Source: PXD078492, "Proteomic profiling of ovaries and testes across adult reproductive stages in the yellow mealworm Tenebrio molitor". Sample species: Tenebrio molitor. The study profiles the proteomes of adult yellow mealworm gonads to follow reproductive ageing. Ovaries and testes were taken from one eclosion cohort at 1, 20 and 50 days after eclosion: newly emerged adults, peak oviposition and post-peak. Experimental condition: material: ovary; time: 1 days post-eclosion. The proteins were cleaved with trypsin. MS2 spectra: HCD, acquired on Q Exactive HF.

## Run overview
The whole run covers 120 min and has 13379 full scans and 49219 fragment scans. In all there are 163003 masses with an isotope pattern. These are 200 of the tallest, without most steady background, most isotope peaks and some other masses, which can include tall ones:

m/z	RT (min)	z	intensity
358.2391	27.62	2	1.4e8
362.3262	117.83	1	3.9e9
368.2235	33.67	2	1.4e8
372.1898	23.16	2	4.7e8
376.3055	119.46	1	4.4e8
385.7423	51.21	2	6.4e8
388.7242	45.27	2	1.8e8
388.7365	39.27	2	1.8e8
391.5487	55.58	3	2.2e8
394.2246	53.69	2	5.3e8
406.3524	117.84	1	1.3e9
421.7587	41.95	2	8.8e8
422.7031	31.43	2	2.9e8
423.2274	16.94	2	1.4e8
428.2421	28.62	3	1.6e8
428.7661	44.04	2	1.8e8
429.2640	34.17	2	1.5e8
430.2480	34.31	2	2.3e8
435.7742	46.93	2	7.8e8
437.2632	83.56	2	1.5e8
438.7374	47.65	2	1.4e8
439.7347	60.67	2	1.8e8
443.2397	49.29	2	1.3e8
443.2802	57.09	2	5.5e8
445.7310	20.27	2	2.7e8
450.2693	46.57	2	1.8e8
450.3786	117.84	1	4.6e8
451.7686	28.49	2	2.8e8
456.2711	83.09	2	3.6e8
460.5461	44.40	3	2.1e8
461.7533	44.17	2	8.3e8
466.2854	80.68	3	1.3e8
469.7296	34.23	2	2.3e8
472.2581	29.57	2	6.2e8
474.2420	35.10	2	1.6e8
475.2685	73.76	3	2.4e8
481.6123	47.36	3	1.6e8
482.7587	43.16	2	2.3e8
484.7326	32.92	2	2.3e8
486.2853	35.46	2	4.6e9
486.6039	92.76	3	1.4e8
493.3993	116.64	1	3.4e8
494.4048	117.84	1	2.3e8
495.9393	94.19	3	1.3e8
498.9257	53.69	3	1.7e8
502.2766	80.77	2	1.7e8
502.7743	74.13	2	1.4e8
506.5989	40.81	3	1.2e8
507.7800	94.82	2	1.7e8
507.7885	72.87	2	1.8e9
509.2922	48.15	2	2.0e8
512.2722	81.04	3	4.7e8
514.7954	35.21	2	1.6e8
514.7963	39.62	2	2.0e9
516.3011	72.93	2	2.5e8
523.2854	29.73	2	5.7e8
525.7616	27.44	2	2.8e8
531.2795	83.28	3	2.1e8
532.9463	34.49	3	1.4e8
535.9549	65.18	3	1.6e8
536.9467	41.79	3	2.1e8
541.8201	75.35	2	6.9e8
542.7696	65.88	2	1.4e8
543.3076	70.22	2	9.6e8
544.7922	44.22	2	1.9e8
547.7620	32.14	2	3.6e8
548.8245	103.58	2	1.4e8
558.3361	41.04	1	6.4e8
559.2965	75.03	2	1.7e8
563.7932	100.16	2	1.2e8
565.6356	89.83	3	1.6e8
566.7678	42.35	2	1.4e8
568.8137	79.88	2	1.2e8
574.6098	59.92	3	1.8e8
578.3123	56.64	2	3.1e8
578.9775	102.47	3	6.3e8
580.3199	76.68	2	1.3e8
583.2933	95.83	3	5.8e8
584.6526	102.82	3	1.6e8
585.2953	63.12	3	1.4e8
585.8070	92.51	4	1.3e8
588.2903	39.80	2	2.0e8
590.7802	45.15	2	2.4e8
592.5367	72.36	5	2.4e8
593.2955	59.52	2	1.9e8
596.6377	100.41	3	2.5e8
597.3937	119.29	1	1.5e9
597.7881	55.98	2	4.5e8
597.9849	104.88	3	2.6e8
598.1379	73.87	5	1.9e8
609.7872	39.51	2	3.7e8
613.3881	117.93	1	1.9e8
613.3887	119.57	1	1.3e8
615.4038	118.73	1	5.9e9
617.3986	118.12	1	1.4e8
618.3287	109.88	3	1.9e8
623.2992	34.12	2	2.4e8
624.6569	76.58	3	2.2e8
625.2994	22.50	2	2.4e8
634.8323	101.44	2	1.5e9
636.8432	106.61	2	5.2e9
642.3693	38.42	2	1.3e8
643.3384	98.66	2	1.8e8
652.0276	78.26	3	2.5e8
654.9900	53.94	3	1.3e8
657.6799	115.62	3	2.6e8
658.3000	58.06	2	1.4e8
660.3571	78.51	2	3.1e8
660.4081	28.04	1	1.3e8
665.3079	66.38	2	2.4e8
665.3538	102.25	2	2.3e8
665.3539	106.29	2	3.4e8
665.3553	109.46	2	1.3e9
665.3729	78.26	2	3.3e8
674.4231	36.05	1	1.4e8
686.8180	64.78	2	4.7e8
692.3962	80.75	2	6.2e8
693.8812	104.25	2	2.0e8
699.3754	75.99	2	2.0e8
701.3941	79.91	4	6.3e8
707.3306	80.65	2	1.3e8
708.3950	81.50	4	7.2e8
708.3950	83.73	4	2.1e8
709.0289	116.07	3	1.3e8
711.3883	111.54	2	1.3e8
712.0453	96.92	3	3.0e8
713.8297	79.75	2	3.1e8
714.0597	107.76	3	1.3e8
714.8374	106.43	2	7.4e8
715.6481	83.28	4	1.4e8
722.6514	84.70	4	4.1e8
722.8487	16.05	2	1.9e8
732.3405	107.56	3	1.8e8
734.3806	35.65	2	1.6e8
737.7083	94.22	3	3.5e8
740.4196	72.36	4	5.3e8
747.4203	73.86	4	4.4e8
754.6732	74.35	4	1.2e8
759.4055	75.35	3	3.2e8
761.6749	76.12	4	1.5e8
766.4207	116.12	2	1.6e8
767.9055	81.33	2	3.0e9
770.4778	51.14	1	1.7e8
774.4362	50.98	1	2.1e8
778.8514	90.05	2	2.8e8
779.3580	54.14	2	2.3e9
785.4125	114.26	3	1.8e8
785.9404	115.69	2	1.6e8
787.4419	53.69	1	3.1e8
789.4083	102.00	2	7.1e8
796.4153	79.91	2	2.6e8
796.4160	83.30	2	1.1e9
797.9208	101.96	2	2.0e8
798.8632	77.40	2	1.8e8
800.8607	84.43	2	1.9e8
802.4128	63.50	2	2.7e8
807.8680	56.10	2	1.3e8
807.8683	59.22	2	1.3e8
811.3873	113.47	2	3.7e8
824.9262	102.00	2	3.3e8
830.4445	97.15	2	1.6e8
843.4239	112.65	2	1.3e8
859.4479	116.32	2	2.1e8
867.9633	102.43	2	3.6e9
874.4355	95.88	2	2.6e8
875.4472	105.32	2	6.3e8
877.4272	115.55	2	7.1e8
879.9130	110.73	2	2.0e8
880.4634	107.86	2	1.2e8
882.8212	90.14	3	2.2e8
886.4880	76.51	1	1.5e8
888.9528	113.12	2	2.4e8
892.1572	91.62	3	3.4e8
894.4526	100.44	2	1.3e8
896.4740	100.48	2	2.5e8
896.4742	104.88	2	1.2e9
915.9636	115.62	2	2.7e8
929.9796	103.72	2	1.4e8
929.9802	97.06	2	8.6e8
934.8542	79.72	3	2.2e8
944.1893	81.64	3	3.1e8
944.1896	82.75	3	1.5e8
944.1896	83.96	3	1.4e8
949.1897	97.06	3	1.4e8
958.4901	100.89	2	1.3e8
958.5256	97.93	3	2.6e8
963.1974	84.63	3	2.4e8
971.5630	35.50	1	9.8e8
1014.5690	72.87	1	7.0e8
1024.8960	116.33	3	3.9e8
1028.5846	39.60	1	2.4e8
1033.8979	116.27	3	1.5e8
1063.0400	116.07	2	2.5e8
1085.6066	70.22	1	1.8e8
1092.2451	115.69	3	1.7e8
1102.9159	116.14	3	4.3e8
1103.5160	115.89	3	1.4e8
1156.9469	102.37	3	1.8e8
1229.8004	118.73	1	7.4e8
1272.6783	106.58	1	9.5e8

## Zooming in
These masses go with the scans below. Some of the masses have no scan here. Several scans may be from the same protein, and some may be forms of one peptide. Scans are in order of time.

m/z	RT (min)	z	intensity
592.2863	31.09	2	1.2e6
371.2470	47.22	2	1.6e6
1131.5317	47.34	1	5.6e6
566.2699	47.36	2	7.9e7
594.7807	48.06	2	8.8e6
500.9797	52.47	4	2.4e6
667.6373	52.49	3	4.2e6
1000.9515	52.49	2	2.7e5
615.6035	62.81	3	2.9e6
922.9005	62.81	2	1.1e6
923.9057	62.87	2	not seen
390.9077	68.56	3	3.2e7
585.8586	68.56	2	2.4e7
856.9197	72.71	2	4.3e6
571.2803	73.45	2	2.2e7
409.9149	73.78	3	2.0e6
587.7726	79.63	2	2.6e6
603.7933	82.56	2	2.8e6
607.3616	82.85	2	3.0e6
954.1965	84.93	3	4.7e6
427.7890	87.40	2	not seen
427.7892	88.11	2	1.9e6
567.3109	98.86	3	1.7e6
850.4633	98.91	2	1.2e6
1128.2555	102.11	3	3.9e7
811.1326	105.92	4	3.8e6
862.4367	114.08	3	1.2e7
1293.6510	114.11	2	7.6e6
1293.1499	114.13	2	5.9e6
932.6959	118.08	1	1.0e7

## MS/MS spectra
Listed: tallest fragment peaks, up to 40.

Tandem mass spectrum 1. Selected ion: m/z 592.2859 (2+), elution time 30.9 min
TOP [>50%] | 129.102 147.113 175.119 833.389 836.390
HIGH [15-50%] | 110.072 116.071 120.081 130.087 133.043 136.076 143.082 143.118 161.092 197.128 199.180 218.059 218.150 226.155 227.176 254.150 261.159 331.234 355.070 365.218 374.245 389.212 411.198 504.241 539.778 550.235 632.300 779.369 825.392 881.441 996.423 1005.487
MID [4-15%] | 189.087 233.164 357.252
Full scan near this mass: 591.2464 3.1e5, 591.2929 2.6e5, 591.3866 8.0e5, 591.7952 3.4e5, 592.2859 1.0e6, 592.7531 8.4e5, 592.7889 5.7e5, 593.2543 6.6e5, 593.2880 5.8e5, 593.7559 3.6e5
Peak labels: no assignments
Putative peptide: not identified
Seems to contain ions of: STC(cam)GFQDVDR (2+, m/z 592.75): 175.12 y1; 189.09 b2; 389.21 y3; 504.24 y4; 632.30 y5; 779.37 y6; 836.39 y7; 996.42 y8

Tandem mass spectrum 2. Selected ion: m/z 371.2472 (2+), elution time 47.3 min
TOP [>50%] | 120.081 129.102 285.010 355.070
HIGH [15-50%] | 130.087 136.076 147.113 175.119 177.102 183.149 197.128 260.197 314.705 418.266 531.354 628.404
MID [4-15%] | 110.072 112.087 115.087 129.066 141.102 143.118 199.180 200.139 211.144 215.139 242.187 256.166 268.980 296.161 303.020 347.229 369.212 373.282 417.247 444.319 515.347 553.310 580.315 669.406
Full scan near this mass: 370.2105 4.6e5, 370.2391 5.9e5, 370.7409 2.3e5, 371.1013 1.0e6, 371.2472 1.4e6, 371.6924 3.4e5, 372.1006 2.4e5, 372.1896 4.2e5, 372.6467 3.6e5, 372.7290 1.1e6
Peak labels: 147.11 y1; 260.20 y2; 347.23 y3; 418.27 y4; 531.35 y5; 628.40 y6; 314.71 y6 2+; 211.14 b2; 129.10 y1-H2O; 130.09 y1-NH3; 242.19 y2-H2O; 183.15 a2; 369.21 internal PIAS
Putative peptide: IPIASLK
Assignment confidence: near certain
Protein: Nucleoplasmin core domain-containing protein (GEV33_002326, A0A8J6HKM3)

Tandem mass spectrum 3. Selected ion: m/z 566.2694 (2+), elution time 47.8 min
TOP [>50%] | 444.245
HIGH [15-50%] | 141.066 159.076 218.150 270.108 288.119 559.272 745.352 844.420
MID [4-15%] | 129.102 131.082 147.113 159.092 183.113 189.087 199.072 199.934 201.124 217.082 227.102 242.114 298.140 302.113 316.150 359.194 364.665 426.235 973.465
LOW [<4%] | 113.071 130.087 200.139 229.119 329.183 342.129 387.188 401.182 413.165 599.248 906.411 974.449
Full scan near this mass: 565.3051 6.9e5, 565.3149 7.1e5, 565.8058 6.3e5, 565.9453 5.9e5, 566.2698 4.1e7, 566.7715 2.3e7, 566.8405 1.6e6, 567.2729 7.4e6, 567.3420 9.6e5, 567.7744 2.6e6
Peak labels: 147.11 y1; 218.15 y2; 444.25 y4; 559.27 y5; 745.35 y6; 844.42 y7; 973.47 y8; 159.08 b2; 288.12 b3; 387.19 b4; 129.10 y1-H2O; 130.09 y1-NH3; 200.14 y2-H2O; 201.12 y2-NH3; 329.18 y3-H2O; 426.24 y4-H2O; 364.67 y6-NH3 2+; 141.07 b2-H2O; 270.11 b3-H2O; 131.08 a2; 359.19 a4; 189.09 internal SE-CO; 199.07 internal SE-H2O; 217.08 internal SE; 227.10 internal PE; 229.12 internal EV; 298.14 internal PEA; 302.11 internal WD; 316.15 internal SEV; 342.13 internal DPE; 401.18 internal VWD; 413.17 internal DPEA; 159.09 Imm-W
Putative peptide: ASEVWDPEAK
Assignment confidence: near certain
Protein: Nucleoplasmin core domain-containing protein (GEV33_002326, A0A8J6HKM3)

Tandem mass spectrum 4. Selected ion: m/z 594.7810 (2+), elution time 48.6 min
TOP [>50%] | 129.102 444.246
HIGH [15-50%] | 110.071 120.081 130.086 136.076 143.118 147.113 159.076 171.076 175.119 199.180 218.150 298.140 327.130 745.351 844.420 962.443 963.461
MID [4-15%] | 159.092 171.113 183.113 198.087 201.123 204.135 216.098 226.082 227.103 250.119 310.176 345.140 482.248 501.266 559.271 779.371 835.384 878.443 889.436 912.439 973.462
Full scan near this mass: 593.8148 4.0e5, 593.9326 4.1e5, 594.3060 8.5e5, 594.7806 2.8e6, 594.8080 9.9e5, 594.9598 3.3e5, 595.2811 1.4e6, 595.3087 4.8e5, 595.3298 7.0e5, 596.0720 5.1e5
Against scan 3, the neutral mass is about 57.02 Da heavier. Recurring here: scan 3's y1, y2, y4, y5, y6, y7 and y8. Moved by the same mass: that scan's b2 to 216.10, b3 to 345.14.
Peak labels: 147.11 y1; 218.15 y2; 444.25 y4; 559.27 y5; 745.35 y6; 844.42 y7; 973.46 y8; 216.10 b2; 345.14 b3; 129.10 y1-H2O; 130.09 y1-NH3; 201.12 y2-NH3; 198.09 b2-H2O; 327.13 b3-H2O; 227.10 internal PE; 298.14 internal PEA; 159.09 Imm-W
Putative peptide: (cam)-ASEVWDPEAK
Assignment confidence: likely
Protein: Nucleoplasmin core domain-containing protein (GEV33_002326, A0A8J6HKM3), if the peptide is right

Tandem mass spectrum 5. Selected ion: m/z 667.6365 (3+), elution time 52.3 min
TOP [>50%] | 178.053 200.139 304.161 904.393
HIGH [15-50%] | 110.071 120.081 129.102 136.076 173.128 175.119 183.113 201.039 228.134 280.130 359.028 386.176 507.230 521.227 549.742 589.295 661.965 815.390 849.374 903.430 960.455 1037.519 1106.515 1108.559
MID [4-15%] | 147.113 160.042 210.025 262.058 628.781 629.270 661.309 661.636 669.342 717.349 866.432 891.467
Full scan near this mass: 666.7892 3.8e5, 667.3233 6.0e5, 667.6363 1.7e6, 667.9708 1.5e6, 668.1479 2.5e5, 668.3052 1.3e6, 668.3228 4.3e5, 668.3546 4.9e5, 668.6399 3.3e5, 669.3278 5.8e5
Peak labels: 175.12 y1; 304.16 y2; 589.30 y5; 717.35 y6; 903.43 y7; 960.46 y8; 386.18 b3; 661.31 b5; 904.39 b7; 521.23 b8 2+; 549.74 b9 2+; 849.37 b14 2+; 661.64 precursor-H2O 3+; 661.97 precursor-NH3 3+; 110.07 Imm-H; 120.08 Imm-F
Putative peptide: RNDFQQDHGWQGLDER
Assignment confidence: near certain
Protein: Histone acetyltransferase (GEV33_013481, A0A8J6H8F5)

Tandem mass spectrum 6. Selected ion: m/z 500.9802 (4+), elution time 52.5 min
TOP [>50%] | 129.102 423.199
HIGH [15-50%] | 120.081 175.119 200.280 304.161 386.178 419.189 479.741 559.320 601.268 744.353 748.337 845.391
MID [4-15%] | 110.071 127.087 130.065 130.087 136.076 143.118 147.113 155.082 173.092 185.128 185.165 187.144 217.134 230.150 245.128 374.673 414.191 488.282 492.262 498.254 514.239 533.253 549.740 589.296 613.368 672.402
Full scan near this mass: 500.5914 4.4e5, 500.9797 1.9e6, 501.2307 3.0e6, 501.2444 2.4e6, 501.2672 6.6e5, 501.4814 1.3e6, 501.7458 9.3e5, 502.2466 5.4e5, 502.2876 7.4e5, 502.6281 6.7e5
The same neutral mass as scan 5, in a different charge state and at about the same time. Shared peaks include scan 5's b3, b9 2+, y1, y2 and y5.
Peak labels: 175.12 y1; 304.16 y2; 419.19 y3; 589.30 y5; 386.18 b3; 533.25 b4; 549.74 b9 2+; 110.07 Imm-H; 120.08 Imm-F
Putative peptide: RNDFQQDHGWQGLDER
Assignment confidence: very likely
Protein: Histone acetyltransferase (GEV33_013481, A0A8J6H8F5)

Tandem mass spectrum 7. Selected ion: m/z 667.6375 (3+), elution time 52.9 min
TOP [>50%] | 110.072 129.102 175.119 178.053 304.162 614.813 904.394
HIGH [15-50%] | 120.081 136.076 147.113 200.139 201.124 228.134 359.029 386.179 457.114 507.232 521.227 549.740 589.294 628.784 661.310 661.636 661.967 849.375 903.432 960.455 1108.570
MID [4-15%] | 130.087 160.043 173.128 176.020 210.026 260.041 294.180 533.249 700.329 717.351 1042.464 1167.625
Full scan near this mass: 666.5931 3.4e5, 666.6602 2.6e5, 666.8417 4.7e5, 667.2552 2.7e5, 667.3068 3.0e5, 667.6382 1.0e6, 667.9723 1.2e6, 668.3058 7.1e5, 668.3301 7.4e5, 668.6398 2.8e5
The same neutral mass as scan 6, in a different charge state and at about the same time. Shared peaks include scan 6's b3, b4, b9 2+, y1, y2 and y5.
Peak labels: 175.12 y1; 304.16 y2; 589.29 y5; 717.35 y6; 903.43 y7; 960.46 y8; 386.18 b3; 533.25 b4; 661.31 b5; 904.39 b7; 521.23 b8 2+; 549.74 b9 2+; 849.38 b14 2+; 700.33 y6-NH3; 661.64 precursor-H2O 3+; 661.97 precursor-NH3 3+; 110.07 Imm-H; 120.08 Imm-F
Putative peptide: RNDFQQDHGWQGLDER
Assignment confidence: near certain
Protein: Histone acetyltransferase (GEV33_013481, A0A8J6H8F5)

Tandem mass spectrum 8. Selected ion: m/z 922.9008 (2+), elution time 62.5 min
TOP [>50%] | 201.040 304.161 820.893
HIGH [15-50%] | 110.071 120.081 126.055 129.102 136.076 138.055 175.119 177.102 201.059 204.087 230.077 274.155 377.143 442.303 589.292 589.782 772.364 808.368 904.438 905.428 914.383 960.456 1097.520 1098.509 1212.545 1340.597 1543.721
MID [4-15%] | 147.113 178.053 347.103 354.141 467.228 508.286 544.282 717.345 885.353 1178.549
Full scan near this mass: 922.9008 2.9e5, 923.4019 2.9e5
Relative to scan 5, the neutral mass is about 156.10 Da lighter. Recurring here: scan 5's y1, y2, y5, y6 and y8. Moved by the same mass: scan 5's b3 to 230.08 (b2 here).
Peak labels: 175.12 y1; 304.16 y2; 589.29 y5; 717.35 y6; 960.46 y8; 1097.52 y9; 1212.55 y10; 1340.60 y11; 808.37 y13 2+; 230.08 b2; 377.14 b3; 885.35 b7; 914.38 precursor-NH3 2+; 110.07 Imm-H; 120.08 Imm-F
Putative peptide: NDFQQDHGWQGLDER
Assignment confidence: near certain
Protein: Histone acetyltransferase (GEV33_013481, A0A8J6H8F5)

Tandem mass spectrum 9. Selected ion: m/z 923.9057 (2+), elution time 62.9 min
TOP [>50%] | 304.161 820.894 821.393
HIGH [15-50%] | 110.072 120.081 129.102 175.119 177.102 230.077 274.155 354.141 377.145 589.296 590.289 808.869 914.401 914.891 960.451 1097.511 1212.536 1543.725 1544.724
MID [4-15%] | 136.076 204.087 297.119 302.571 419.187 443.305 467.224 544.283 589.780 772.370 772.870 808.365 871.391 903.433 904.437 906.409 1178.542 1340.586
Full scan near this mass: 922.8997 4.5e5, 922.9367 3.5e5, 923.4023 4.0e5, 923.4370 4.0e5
Peak labels: 175.12 y1; 304.16 y2; 419.19 y3; 589.30 y5; 903.43 y7; 960.45 y8; 1097.51 y9; 1212.54 y10; 1340.59 y11; 808.37 y13 2+; 230.08 b2; 377.15 b3; 110.07 Imm-H; 120.08 Imm-F; 808.87 y13 2+ 13C; 904.44 y7 13C
Putative peptide: NDFQQDHGWQGLDER with an M+2 precursor
Assignment confidence: near certain
Protein: Histone acetyltransferase (GEV33_013481, A0A8J6H8F5)

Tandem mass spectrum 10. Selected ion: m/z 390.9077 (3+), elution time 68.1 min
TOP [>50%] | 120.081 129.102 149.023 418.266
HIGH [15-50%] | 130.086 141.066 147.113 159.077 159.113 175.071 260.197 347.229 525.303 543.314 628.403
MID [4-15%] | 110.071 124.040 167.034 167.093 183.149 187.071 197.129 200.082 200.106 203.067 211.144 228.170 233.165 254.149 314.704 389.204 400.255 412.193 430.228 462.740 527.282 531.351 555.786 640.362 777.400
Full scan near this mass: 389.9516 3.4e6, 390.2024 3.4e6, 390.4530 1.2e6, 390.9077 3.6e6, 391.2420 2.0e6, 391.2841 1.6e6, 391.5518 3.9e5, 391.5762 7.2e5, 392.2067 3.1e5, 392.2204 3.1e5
Against scan 2, this peptide measures about 429.22 Da heavier. The peaks in common include that scan's y1, y2, y3, y4, y5, y6 and y6 2+. Shifted by that mass: scan 2's b2 to 640.36 (b6 here).
Peak labels: 147.11 y1; 260.20 y2; 347.23 y3; 418.27 y4; 531.35 y5; 628.40 y6; 314.70 y6 2+; 203.07 b2; 430.23 b4; 543.31 b5; 640.36 b6; 129.10 y1-H2O; 130.09 y1-NH3; 400.26 y4-H2O; 525.30 b5-H2O; 175.07 a2
Putative peptide: DSVKIPIASLK
Assignment confidence: near certain
Protein: Nucleoplasmin core domain-containing protein (GEV33_002326, A0A8J6HKM3)

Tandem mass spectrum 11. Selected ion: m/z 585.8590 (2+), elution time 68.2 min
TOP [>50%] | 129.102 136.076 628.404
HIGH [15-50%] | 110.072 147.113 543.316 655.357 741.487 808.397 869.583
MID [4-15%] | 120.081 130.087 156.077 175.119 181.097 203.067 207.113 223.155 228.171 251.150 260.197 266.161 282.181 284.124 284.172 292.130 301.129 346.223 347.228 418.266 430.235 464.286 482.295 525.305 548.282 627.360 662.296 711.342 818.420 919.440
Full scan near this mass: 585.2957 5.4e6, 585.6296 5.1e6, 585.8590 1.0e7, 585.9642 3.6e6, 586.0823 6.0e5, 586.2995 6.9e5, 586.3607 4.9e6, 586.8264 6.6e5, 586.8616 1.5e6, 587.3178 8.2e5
Same neutral mass as scan 10, at another charge and at about the same time. The peaks in common include that scan's b2, b5, y1, y2, y3, y4 and y6.
Peak labels: 147.11 y1; 260.20 y2; 347.23 y3; 418.27 y4; 628.40 y6; 741.49 y7; 869.58 y8; 203.07 b2; 543.32 b5; 129.10 y1-H2O; 130.09 y1-NH3; 284.12 b3-H2O; 525.31 b5-H2O; 282.18 internal PIA; 482.30 internal PIASL
Putative peptide: DSVKIPIASLK
Assignment confidence: near certain
Protein: Nucleoplasmin core domain-containing protein (GEV33_002326, A0A8J6HKM3)
Likely also present: HLLGYAYQPYTYHK (3+, m/z 585.30): 251.15 b2; 284.17 y2; 548.28 y4; 655.36 b6; 711.34 y5; 808.40 y6; 818.42 b7

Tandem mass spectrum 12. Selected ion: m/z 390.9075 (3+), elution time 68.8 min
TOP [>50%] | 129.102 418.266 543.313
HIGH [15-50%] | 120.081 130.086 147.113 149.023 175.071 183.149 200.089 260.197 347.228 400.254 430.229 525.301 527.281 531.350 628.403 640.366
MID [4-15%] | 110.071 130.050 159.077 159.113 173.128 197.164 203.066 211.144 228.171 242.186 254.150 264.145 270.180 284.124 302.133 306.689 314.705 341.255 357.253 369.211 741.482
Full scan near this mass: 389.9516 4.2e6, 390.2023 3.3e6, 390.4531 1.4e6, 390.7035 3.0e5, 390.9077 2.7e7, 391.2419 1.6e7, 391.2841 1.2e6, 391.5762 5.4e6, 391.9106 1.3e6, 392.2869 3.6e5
The same precursor as scan 10. The peaks in common include scan 10's b6, y1, y2, y3, y4, y5, y6 and y6 2+.
Peak labels: 147.11 y1; 260.20 y2; 347.23 y3; 418.27 y4; 531.35 y5; 628.40 y6; 314.71 y6 2+; 741.48 y7; 203.07 b2; 302.13 b3; 430.23 b4; 543.31 b5; 640.37 b6; 129.10 y1-H2O; 130.09 y1-NH3; 242.19 y2-H2O; 400.25 y4-H2O; 284.12 b3-H2O; 525.30 b5-H2O; 175.07 a2; 159.08 internal AS; 183.15 internal IP-CO; 211.14 internal IP; 228.17 internal VK; 341.26 internal VKI; 369.21 internal PIAS
Putative peptide: DSVKIPIASLK
Assignment confidence: near certain
Protein: Nucleoplasmin core domain-containing protein (GEV33_002326, A0A8J6HKM3)

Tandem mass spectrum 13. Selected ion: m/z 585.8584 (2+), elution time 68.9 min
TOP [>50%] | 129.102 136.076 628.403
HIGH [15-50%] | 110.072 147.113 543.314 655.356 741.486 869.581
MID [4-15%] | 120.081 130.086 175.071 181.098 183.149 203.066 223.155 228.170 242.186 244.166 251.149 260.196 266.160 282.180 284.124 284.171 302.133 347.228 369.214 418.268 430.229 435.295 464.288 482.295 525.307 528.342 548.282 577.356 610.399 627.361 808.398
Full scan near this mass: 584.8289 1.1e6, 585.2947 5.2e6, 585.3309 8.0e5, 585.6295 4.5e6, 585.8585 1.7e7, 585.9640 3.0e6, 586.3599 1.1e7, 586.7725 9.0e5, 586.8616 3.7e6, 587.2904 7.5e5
Same neutral mass as scan 10, in a different charge state. Recurring here: scan 10's b2, b4, b5, y1, y2, y3, y4 and y6.
Peak labels: 147.11 y1; 260.20 y2; 347.23 y3; 418.27 y4; 628.40 y6; 741.49 y7; 869.58 y8; 435.30 y8 2+; 528.34 y10 2+; 203.07 b2; 302.13 b3; 430.23 b4; 543.31 b5; 129.10 y1-H2O; 130.09 y1-NH3; 242.19 y2-H2O; 284.12 b3-H2O; 525.31 b5-H2O; 175.07 a2; 228.17 internal VK; 282.18 internal PIA; 369.21 internal PIAS; 482.30 internal PIASL
Putative peptide: DSVKIPIASLK
Assignment confidence: near certain
Protein: Nucleoplasmin core domain-containing protein (GEV33_002326, A0A8J6HKM3)

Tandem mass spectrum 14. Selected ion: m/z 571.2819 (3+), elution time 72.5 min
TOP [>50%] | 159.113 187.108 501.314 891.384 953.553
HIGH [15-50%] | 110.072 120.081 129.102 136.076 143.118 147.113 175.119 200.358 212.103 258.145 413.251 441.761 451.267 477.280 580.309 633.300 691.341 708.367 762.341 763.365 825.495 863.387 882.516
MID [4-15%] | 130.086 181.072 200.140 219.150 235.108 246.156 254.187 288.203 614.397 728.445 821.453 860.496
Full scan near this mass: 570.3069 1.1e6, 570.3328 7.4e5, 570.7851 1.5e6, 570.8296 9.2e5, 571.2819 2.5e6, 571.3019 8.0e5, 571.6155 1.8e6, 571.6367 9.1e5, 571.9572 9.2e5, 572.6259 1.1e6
Peak labels: 175.12 y1; 288.20 y2; 451.27 y3; 580.31 y4; 708.37 y5; 821.45 y6; 633.30 b5; 762.34 b6; 891.38 b7; 691.34 y5-NH3; 863.39 a7; 136.08 Imm-Y
Putative peptide: RPYTDEELQEYIR
Assignment confidence: near certain
Protein: Histone acetyltransferase (GEV33_013481, A0A8J6H8F5)

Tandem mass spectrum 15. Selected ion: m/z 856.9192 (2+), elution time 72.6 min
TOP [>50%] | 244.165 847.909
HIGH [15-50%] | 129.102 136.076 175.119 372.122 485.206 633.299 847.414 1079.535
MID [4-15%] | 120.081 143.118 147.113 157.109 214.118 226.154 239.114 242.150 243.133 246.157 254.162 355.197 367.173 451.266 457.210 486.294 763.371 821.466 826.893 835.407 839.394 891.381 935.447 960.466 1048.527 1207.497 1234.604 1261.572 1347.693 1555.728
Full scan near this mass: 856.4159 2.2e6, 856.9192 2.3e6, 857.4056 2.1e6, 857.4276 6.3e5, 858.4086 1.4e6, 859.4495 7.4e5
Peak labels: 175.12 y1; 451.27 y3; 1079.54 y8; 1555.73 y12; 254.16 b2; 633.30 b5; 891.38 b7; 1261.57 b10; 157.11 y1-H2O; 847.41 precursor-H2O 2+; 847.91 precursor-NH3 2+; 136.08 Imm-Y
Putative peptide: RPYTDEELQEYIR with an M+1 precursor
Assignment confidence: near certain
Protein: Histone acetyltransferase (GEV33_013481, A0A8J6H8F5)

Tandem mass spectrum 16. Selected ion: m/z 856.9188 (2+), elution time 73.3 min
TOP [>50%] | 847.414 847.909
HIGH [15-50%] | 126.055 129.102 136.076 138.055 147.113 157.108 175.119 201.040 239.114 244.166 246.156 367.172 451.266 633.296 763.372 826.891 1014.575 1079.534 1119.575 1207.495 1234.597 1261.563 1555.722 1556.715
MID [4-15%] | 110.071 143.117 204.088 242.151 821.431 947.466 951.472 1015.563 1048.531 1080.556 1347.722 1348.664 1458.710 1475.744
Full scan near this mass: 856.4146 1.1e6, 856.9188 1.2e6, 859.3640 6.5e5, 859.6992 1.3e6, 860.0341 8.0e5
Peak labels: 175.12 y1; 451.27 y3; 1079.53 y8; 1555.72 y12; 633.30 b5; 1261.56 b10; 157.11 y1-H2O; 847.41 precursor-H2O 2+; 847.91 precursor-NH3 2+; 136.08 Imm-Y; 1556.72 y12 13C
Putative peptide: RPYTDEELQEYIR with an M+1 precursor
Assignment confidence: likely
Protein: Histone acetyltransferase (GEV33_013481, A0A8J6H8F5), if the peptide is right

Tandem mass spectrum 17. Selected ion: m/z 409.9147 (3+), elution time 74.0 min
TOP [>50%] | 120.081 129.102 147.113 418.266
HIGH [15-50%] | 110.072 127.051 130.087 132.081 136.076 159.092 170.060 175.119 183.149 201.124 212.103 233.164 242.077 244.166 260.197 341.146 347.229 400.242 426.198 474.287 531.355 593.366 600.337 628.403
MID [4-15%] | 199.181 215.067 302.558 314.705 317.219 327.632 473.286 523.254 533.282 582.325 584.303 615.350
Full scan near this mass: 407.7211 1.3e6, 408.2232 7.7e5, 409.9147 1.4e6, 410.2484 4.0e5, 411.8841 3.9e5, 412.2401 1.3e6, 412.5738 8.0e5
Against scan 11, the neutral mass is about 57.02 Da heavier. Shared peaks include scan 11's y1, y2, y3, y4 and y6. Moved by the same mass: scan 11's b5 to 600.34.
Peak labels: 147.11 y1; 260.20 y2; 347.23 y3; 418.27 y4; 531.36 y5; 628.40 y6; 314.71 y6 2+; 600.34 b5; 129.10 y1-H2O; 130.09 y1-NH3; 201.12 y4-NH3 2+; 242.08 b2-H2O; 341.15 b3-H2O; 582.33 b5-H2O
Putative peptide: (cam)-DSVKIPIASLK
Assignment confidence: likely
Also possible: D(cam)SVKIPIASLK (long shot)
Protein: Nucleoplasmin core domain-containing protein (GEV33_002326, A0A8J6HKM3), if the peptide is right

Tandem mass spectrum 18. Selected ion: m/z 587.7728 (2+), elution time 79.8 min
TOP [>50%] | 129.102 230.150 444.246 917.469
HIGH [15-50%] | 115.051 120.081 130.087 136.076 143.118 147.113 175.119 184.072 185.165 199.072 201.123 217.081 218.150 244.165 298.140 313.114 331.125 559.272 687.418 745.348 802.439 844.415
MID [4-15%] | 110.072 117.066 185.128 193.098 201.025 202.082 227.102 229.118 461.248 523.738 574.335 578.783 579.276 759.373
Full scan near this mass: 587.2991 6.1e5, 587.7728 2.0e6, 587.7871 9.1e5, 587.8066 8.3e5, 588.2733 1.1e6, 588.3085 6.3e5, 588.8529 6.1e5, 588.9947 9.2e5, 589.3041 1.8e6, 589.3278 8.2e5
Against scan 3, the neutral mass is about 43.01 Da heavier. Shared peaks include that scan's y1, y2, y4, y5, y6 and y7. Shifted by that mass: that scan's b2 to 202.08, b3 to 331.13.
Peak labels: 147.11 y1; 218.15 y2; 444.25 y4; 559.27 y5; 745.35 y6; 844.42 y7; 115.05 b1; 202.08 b2; 331.13 b3; 129.10 y1-H2O; 130.09 y1-NH3; 201.12 y2-NH3; 184.07 b2-H2O; 313.11 b3-H2O; 298.14 internal PEA
Putative peptide: (carb)-ASEVWDPEAK
Assignment confidence: very likely
Protein: Nucleoplasmin core domain-containing protein (GEV33_002326, A0A8J6HKM3)

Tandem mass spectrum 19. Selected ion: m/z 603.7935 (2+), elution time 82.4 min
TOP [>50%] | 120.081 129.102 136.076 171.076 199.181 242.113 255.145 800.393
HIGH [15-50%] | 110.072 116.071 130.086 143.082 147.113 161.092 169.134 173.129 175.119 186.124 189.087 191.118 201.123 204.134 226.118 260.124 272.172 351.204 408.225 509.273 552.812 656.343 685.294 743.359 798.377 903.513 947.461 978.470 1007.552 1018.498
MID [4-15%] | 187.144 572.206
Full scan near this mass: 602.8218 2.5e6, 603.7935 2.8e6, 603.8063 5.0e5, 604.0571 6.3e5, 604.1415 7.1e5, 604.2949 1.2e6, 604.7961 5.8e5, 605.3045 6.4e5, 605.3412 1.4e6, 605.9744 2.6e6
Peak labels: 147.11 y1; 204.13 y2; 351.20 y3; 408.23 y4; 509.27 y5; 656.34 y6; 800.39 y8; 947.46 y9; 1018.50 y10; 189.09 b2; 260.12 b3; 129.10 y1-H2O; 130.09 y1-NH3; 186.12 y2-H2O; 171.08 b2-H2O; 242.11 b3-H2O; 161.09 a2; 120.08 Imm-F
Putative peptide: STAFGSFTGFGK
Assignment confidence: near certain
Protein: RanBD1 domain-containing protein (GEV33_003685, A0A8J6HQW2)

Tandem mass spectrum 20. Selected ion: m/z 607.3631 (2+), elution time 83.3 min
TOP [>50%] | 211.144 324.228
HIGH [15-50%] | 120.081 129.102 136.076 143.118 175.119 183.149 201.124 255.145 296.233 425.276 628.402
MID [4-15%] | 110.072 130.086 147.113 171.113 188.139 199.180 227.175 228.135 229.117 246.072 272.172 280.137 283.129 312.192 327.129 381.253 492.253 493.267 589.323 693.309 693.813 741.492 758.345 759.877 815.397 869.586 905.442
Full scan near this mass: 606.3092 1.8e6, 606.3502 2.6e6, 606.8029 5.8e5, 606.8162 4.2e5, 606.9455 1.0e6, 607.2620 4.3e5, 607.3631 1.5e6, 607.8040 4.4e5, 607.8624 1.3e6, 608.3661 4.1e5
Peak labels: 147.11 y1; 628.40 y6; 741.49 y7; 869.59 y8; 246.07 b2; 129.10 y1-H2O; 130.09 y1-NH3; 327.13 b3-H2O
Putative peptide: (carb)-DSVKIPIASLK
Assignment confidence: long shot
Protein: Nucleoplasmin core domain-containing protein (GEV33_002326, A0A8J6HKM3), if the peptide is right

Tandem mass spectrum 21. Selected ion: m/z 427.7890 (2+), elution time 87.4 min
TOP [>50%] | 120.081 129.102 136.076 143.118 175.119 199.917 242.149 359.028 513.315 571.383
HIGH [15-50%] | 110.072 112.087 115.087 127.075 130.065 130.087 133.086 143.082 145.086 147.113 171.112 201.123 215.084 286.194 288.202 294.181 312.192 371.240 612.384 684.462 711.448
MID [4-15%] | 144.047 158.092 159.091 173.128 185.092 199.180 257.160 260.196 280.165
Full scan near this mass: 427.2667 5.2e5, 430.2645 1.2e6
Peak labels: 147.11 y1; 260.20 y2; 571.38 y5; 286.19 y5 2+; 684.46 y6; 171.11 b2; 129.10 y1-H2O; 130.09 y1-NH3; 143.12 a2
Putative peptide: GLLPTILK
Assignment confidence: very likely
Protein: Citrate transport protein (GEV33_010541, A0A8J6HD71)

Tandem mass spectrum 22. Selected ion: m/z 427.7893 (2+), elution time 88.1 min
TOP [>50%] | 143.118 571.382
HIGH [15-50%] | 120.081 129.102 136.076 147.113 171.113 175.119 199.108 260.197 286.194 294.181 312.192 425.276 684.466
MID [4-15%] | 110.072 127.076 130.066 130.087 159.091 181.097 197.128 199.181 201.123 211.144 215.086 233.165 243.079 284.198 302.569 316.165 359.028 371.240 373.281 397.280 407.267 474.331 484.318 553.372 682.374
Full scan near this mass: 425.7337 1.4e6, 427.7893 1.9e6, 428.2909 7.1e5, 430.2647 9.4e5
The same precursor as scan 21. Recurring here: that scan's b2, y1, y2, y5, y5 2+ and y6.
Peak labels: 147.11 y1; 260.20 y2; 373.28 y3; 474.33 y4; 571.38 y5; 286.19 y5 2+; 684.47 y6; 171.11 b2; 284.20 b3; 129.10 y1-H2O; 130.09 y1-NH3; 553.37 y5-H2O; 143.12 a2; 181.10 internal PT-H2O; 199.11 internal PT; 211.14 internal LP; 294.18 internal LPT-H2O; 312.19 internal LPT; 425.28 internal LLPT
Putative peptide: GLLPTILK
Assignment confidence: near certain
Protein: Citrate transport protein (GEV33_010541, A0A8J6HD71)

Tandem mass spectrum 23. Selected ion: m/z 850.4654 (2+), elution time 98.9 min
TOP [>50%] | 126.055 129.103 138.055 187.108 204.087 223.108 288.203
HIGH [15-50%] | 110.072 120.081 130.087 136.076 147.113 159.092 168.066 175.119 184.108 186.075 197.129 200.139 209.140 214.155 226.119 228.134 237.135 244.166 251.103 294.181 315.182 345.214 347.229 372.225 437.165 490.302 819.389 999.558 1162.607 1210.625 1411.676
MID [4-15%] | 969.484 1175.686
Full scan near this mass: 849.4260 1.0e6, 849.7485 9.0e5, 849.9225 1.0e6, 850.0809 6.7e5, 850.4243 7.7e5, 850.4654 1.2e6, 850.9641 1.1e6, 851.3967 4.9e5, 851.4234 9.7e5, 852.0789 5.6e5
Peak labels: 147.11 y1; 294.18 y2; 490.30 y4; 1175.69 y10; 237.14 b2; 969.48 b9; 1210.63 b11; 129.10 y1-H2O; 130.09 y1-NH3; 209.14 a2; 110.07 Imm-H; 120.08 Imm-F
Putative peptide: HVSSNPFISLQPVFK
Assignment confidence: very likely
Protein: RanBD1 domain-containing protein (GEV33_003685, A0A8J6HQW2)

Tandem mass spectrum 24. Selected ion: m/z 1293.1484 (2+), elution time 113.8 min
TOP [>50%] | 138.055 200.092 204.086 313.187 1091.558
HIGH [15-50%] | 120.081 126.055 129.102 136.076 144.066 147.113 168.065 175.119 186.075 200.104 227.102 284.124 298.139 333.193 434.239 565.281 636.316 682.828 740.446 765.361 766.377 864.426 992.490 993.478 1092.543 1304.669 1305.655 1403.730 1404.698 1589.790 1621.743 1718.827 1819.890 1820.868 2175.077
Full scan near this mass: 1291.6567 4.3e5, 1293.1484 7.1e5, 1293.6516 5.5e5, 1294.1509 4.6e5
Peak labels: 147.11 y1; 333.19 y2; 434.24 y3; 565.28 y4; 636.32 y5; 765.36 y6; 864.43 y7; 992.49 y8; 1091.56 y9; 1304.67 y11; 1403.73 y12; 1589.79 y14; 1718.83 y15; 1819.89 y16; 200.10 b2; 313.19 b3; 129.10 y1-H2O; 227.10 internal PE; 284.12 internal GPE; 298.14 internal PEA
Putative peptide: QALVGPEATEGEVNVVQVEAMTWK
Assignment confidence: near certain
Protein: Nucleoplasmin core domain-containing protein (GEV33_002326, A0A8J6HKM3)

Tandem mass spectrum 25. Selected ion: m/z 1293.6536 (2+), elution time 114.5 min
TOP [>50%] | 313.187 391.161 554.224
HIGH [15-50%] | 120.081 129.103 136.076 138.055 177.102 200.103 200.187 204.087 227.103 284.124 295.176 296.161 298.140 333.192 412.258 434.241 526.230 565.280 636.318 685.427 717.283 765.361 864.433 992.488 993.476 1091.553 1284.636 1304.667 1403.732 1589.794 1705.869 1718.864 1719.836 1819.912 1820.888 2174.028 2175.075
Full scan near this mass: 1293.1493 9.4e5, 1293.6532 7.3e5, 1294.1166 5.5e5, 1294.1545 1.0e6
Peak labels: 333.19 y2; 434.24 y3; 565.28 y4; 636.32 y5; 765.36 y6; 864.43 y7; 992.49 y8; 1091.55 y9; 1304.67 y11; 1403.73 y12; 1589.79 y14; 2174.03 y20; 200.10 b2; 313.19 b3; 412.26 b4; 129.10 y1-H2O; 295.18 b3-H2O; 296.16 b3-NH3; 1284.64 precursor-NH3 2+; 227.10 internal PE; 284.12 internal GPE; 298.14 internal PEA
Putative peptide: QALVGPEATEGEVNVVQVEAMTWK with an M+1 precursor
Assignment confidence: near certain
Protein: Nucleoplasmin core domain-containing protein (GEV33_002326, A0A8J6HKM3)

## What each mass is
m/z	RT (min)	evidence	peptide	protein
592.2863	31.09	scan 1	unknown	-
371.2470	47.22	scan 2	IPIASLK	Nucleoplasmin core domain-containing protein (A0A8J6HKM3)
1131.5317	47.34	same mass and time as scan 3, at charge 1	ASEVWDPEAK	Nucleoplasmin core domain-containing protein (A0A8J6HKM3)
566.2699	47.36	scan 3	ASEVWDPEAK	Nucleoplasmin core domain-containing protein (A0A8J6HKM3)
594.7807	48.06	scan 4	(cam)-ASEVWDPEAK (uncertain)	Nucleoplasmin core domain-containing protein (A0A8J6HKM3), if the peptide is right
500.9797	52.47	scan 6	RNDFQQDHGWQGLDER	Histone acetyltransferase (A0A8J6H8F5)
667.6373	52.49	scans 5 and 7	RNDFQQDHGWQGLDER	Histone acetyltransferase (A0A8J6H8F5)
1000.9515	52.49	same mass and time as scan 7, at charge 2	RNDFQQDHGWQGLDER	Histone acetyltransferase (A0A8J6H8F5)
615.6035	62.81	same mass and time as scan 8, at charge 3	NDFQQDHGWQGLDER	Histone acetyltransferase (A0A8J6H8F5)
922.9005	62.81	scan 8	NDFQQDHGWQGLDER	Histone acetyltransferase (A0A8J6H8F5)
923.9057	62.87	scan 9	NDFQQDHGWQGLDER with an M+2 precursor	Histone acetyltransferase (A0A8J6H8F5)
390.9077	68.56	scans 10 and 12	DSVKIPIASLK	Nucleoplasmin core domain-containing protein (A0A8J6HKM3)
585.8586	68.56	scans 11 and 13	DSVKIPIASLK	Nucleoplasmin core domain-containing protein (A0A8J6HKM3)
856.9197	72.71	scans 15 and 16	RPYTDEELQEYIR with an M+1 precursor	Histone acetyltransferase (A0A8J6H8F5)
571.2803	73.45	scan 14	RPYTDEELQEYIR	Histone acetyltransferase (A0A8J6H8F5)
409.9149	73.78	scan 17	(cam)-DSVKIPIASLK (uncertain)	Nucleoplasmin core domain-containing protein (A0A8J6HKM3), if the peptide is right
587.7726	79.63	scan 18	(carb)-ASEVWDPEAK	Nucleoplasmin core domain-containing protein (A0A8J6HKM3)
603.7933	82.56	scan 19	STAFGSFTGFGK	RanBD1 domain-containing protein (A0A8J6HQW2)
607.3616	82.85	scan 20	(carb)-DSVKIPIASLK (only a guess)	Nucleoplasmin core domain-containing protein (A0A8J6HKM3), if the peptide is right
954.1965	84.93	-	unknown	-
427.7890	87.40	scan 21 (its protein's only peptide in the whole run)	GLLPTILK	Citrate transport protein (A0A8J6HD71) (rests on one peptide)
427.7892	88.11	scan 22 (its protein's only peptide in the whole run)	GLLPTILK	Citrate transport protein (A0A8J6HD71) (rests on one peptide)
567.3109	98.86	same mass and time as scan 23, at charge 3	HVSSNPFISLQPVFK	RanBD1 domain-containing protein (A0A8J6HQW2)
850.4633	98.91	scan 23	HVSSNPFISLQPVFK	RanBD1 domain-containing protein (A0A8J6HQW2)
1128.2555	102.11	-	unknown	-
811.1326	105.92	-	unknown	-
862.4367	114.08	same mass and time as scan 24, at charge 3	QALVGPEATEGEVNVVQVEAMTWK	Nucleoplasmin core domain-containing protein (A0A8J6HKM3)
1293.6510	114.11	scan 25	QALVGPEATEGEVNVVQVEAMTWK with an M+1 precursor	Nucleoplasmin core domain-containing protein (A0A8J6HKM3)
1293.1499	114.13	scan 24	QALVGPEATEGEVNVVQVEAMTWK	Nucleoplasmin core domain-containing protein (A0A8J6HKM3)
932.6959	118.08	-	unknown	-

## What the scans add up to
- Scans 2, 3, 10, 11, 12, 13, 18, 24 and 25: 4 peptides of Nucleoplasmin core domain-containing protein (GEV33_002326, A0A8J6HKM3). These scans cover residues 32-41 and 56-90 of its 189 residues. Scans 4, 17 and 20 may belong here too.
- Scans 5, 6, 7, 8, 9, 14 and 15: 3 peptides of Histone acetyltransferase (GEV33_013481, A0A8J6H8F5). These scans cover residues 1606-1634 of its 1888 residues. Scan 16 may belong here too.
- Scans 19 and 23: 2 peptides of RanBD1 domain-containing protein (GEV33_003685, A0A8J6HQW2). These scans cover residues 59-70 and 132-146 of its 401 residues.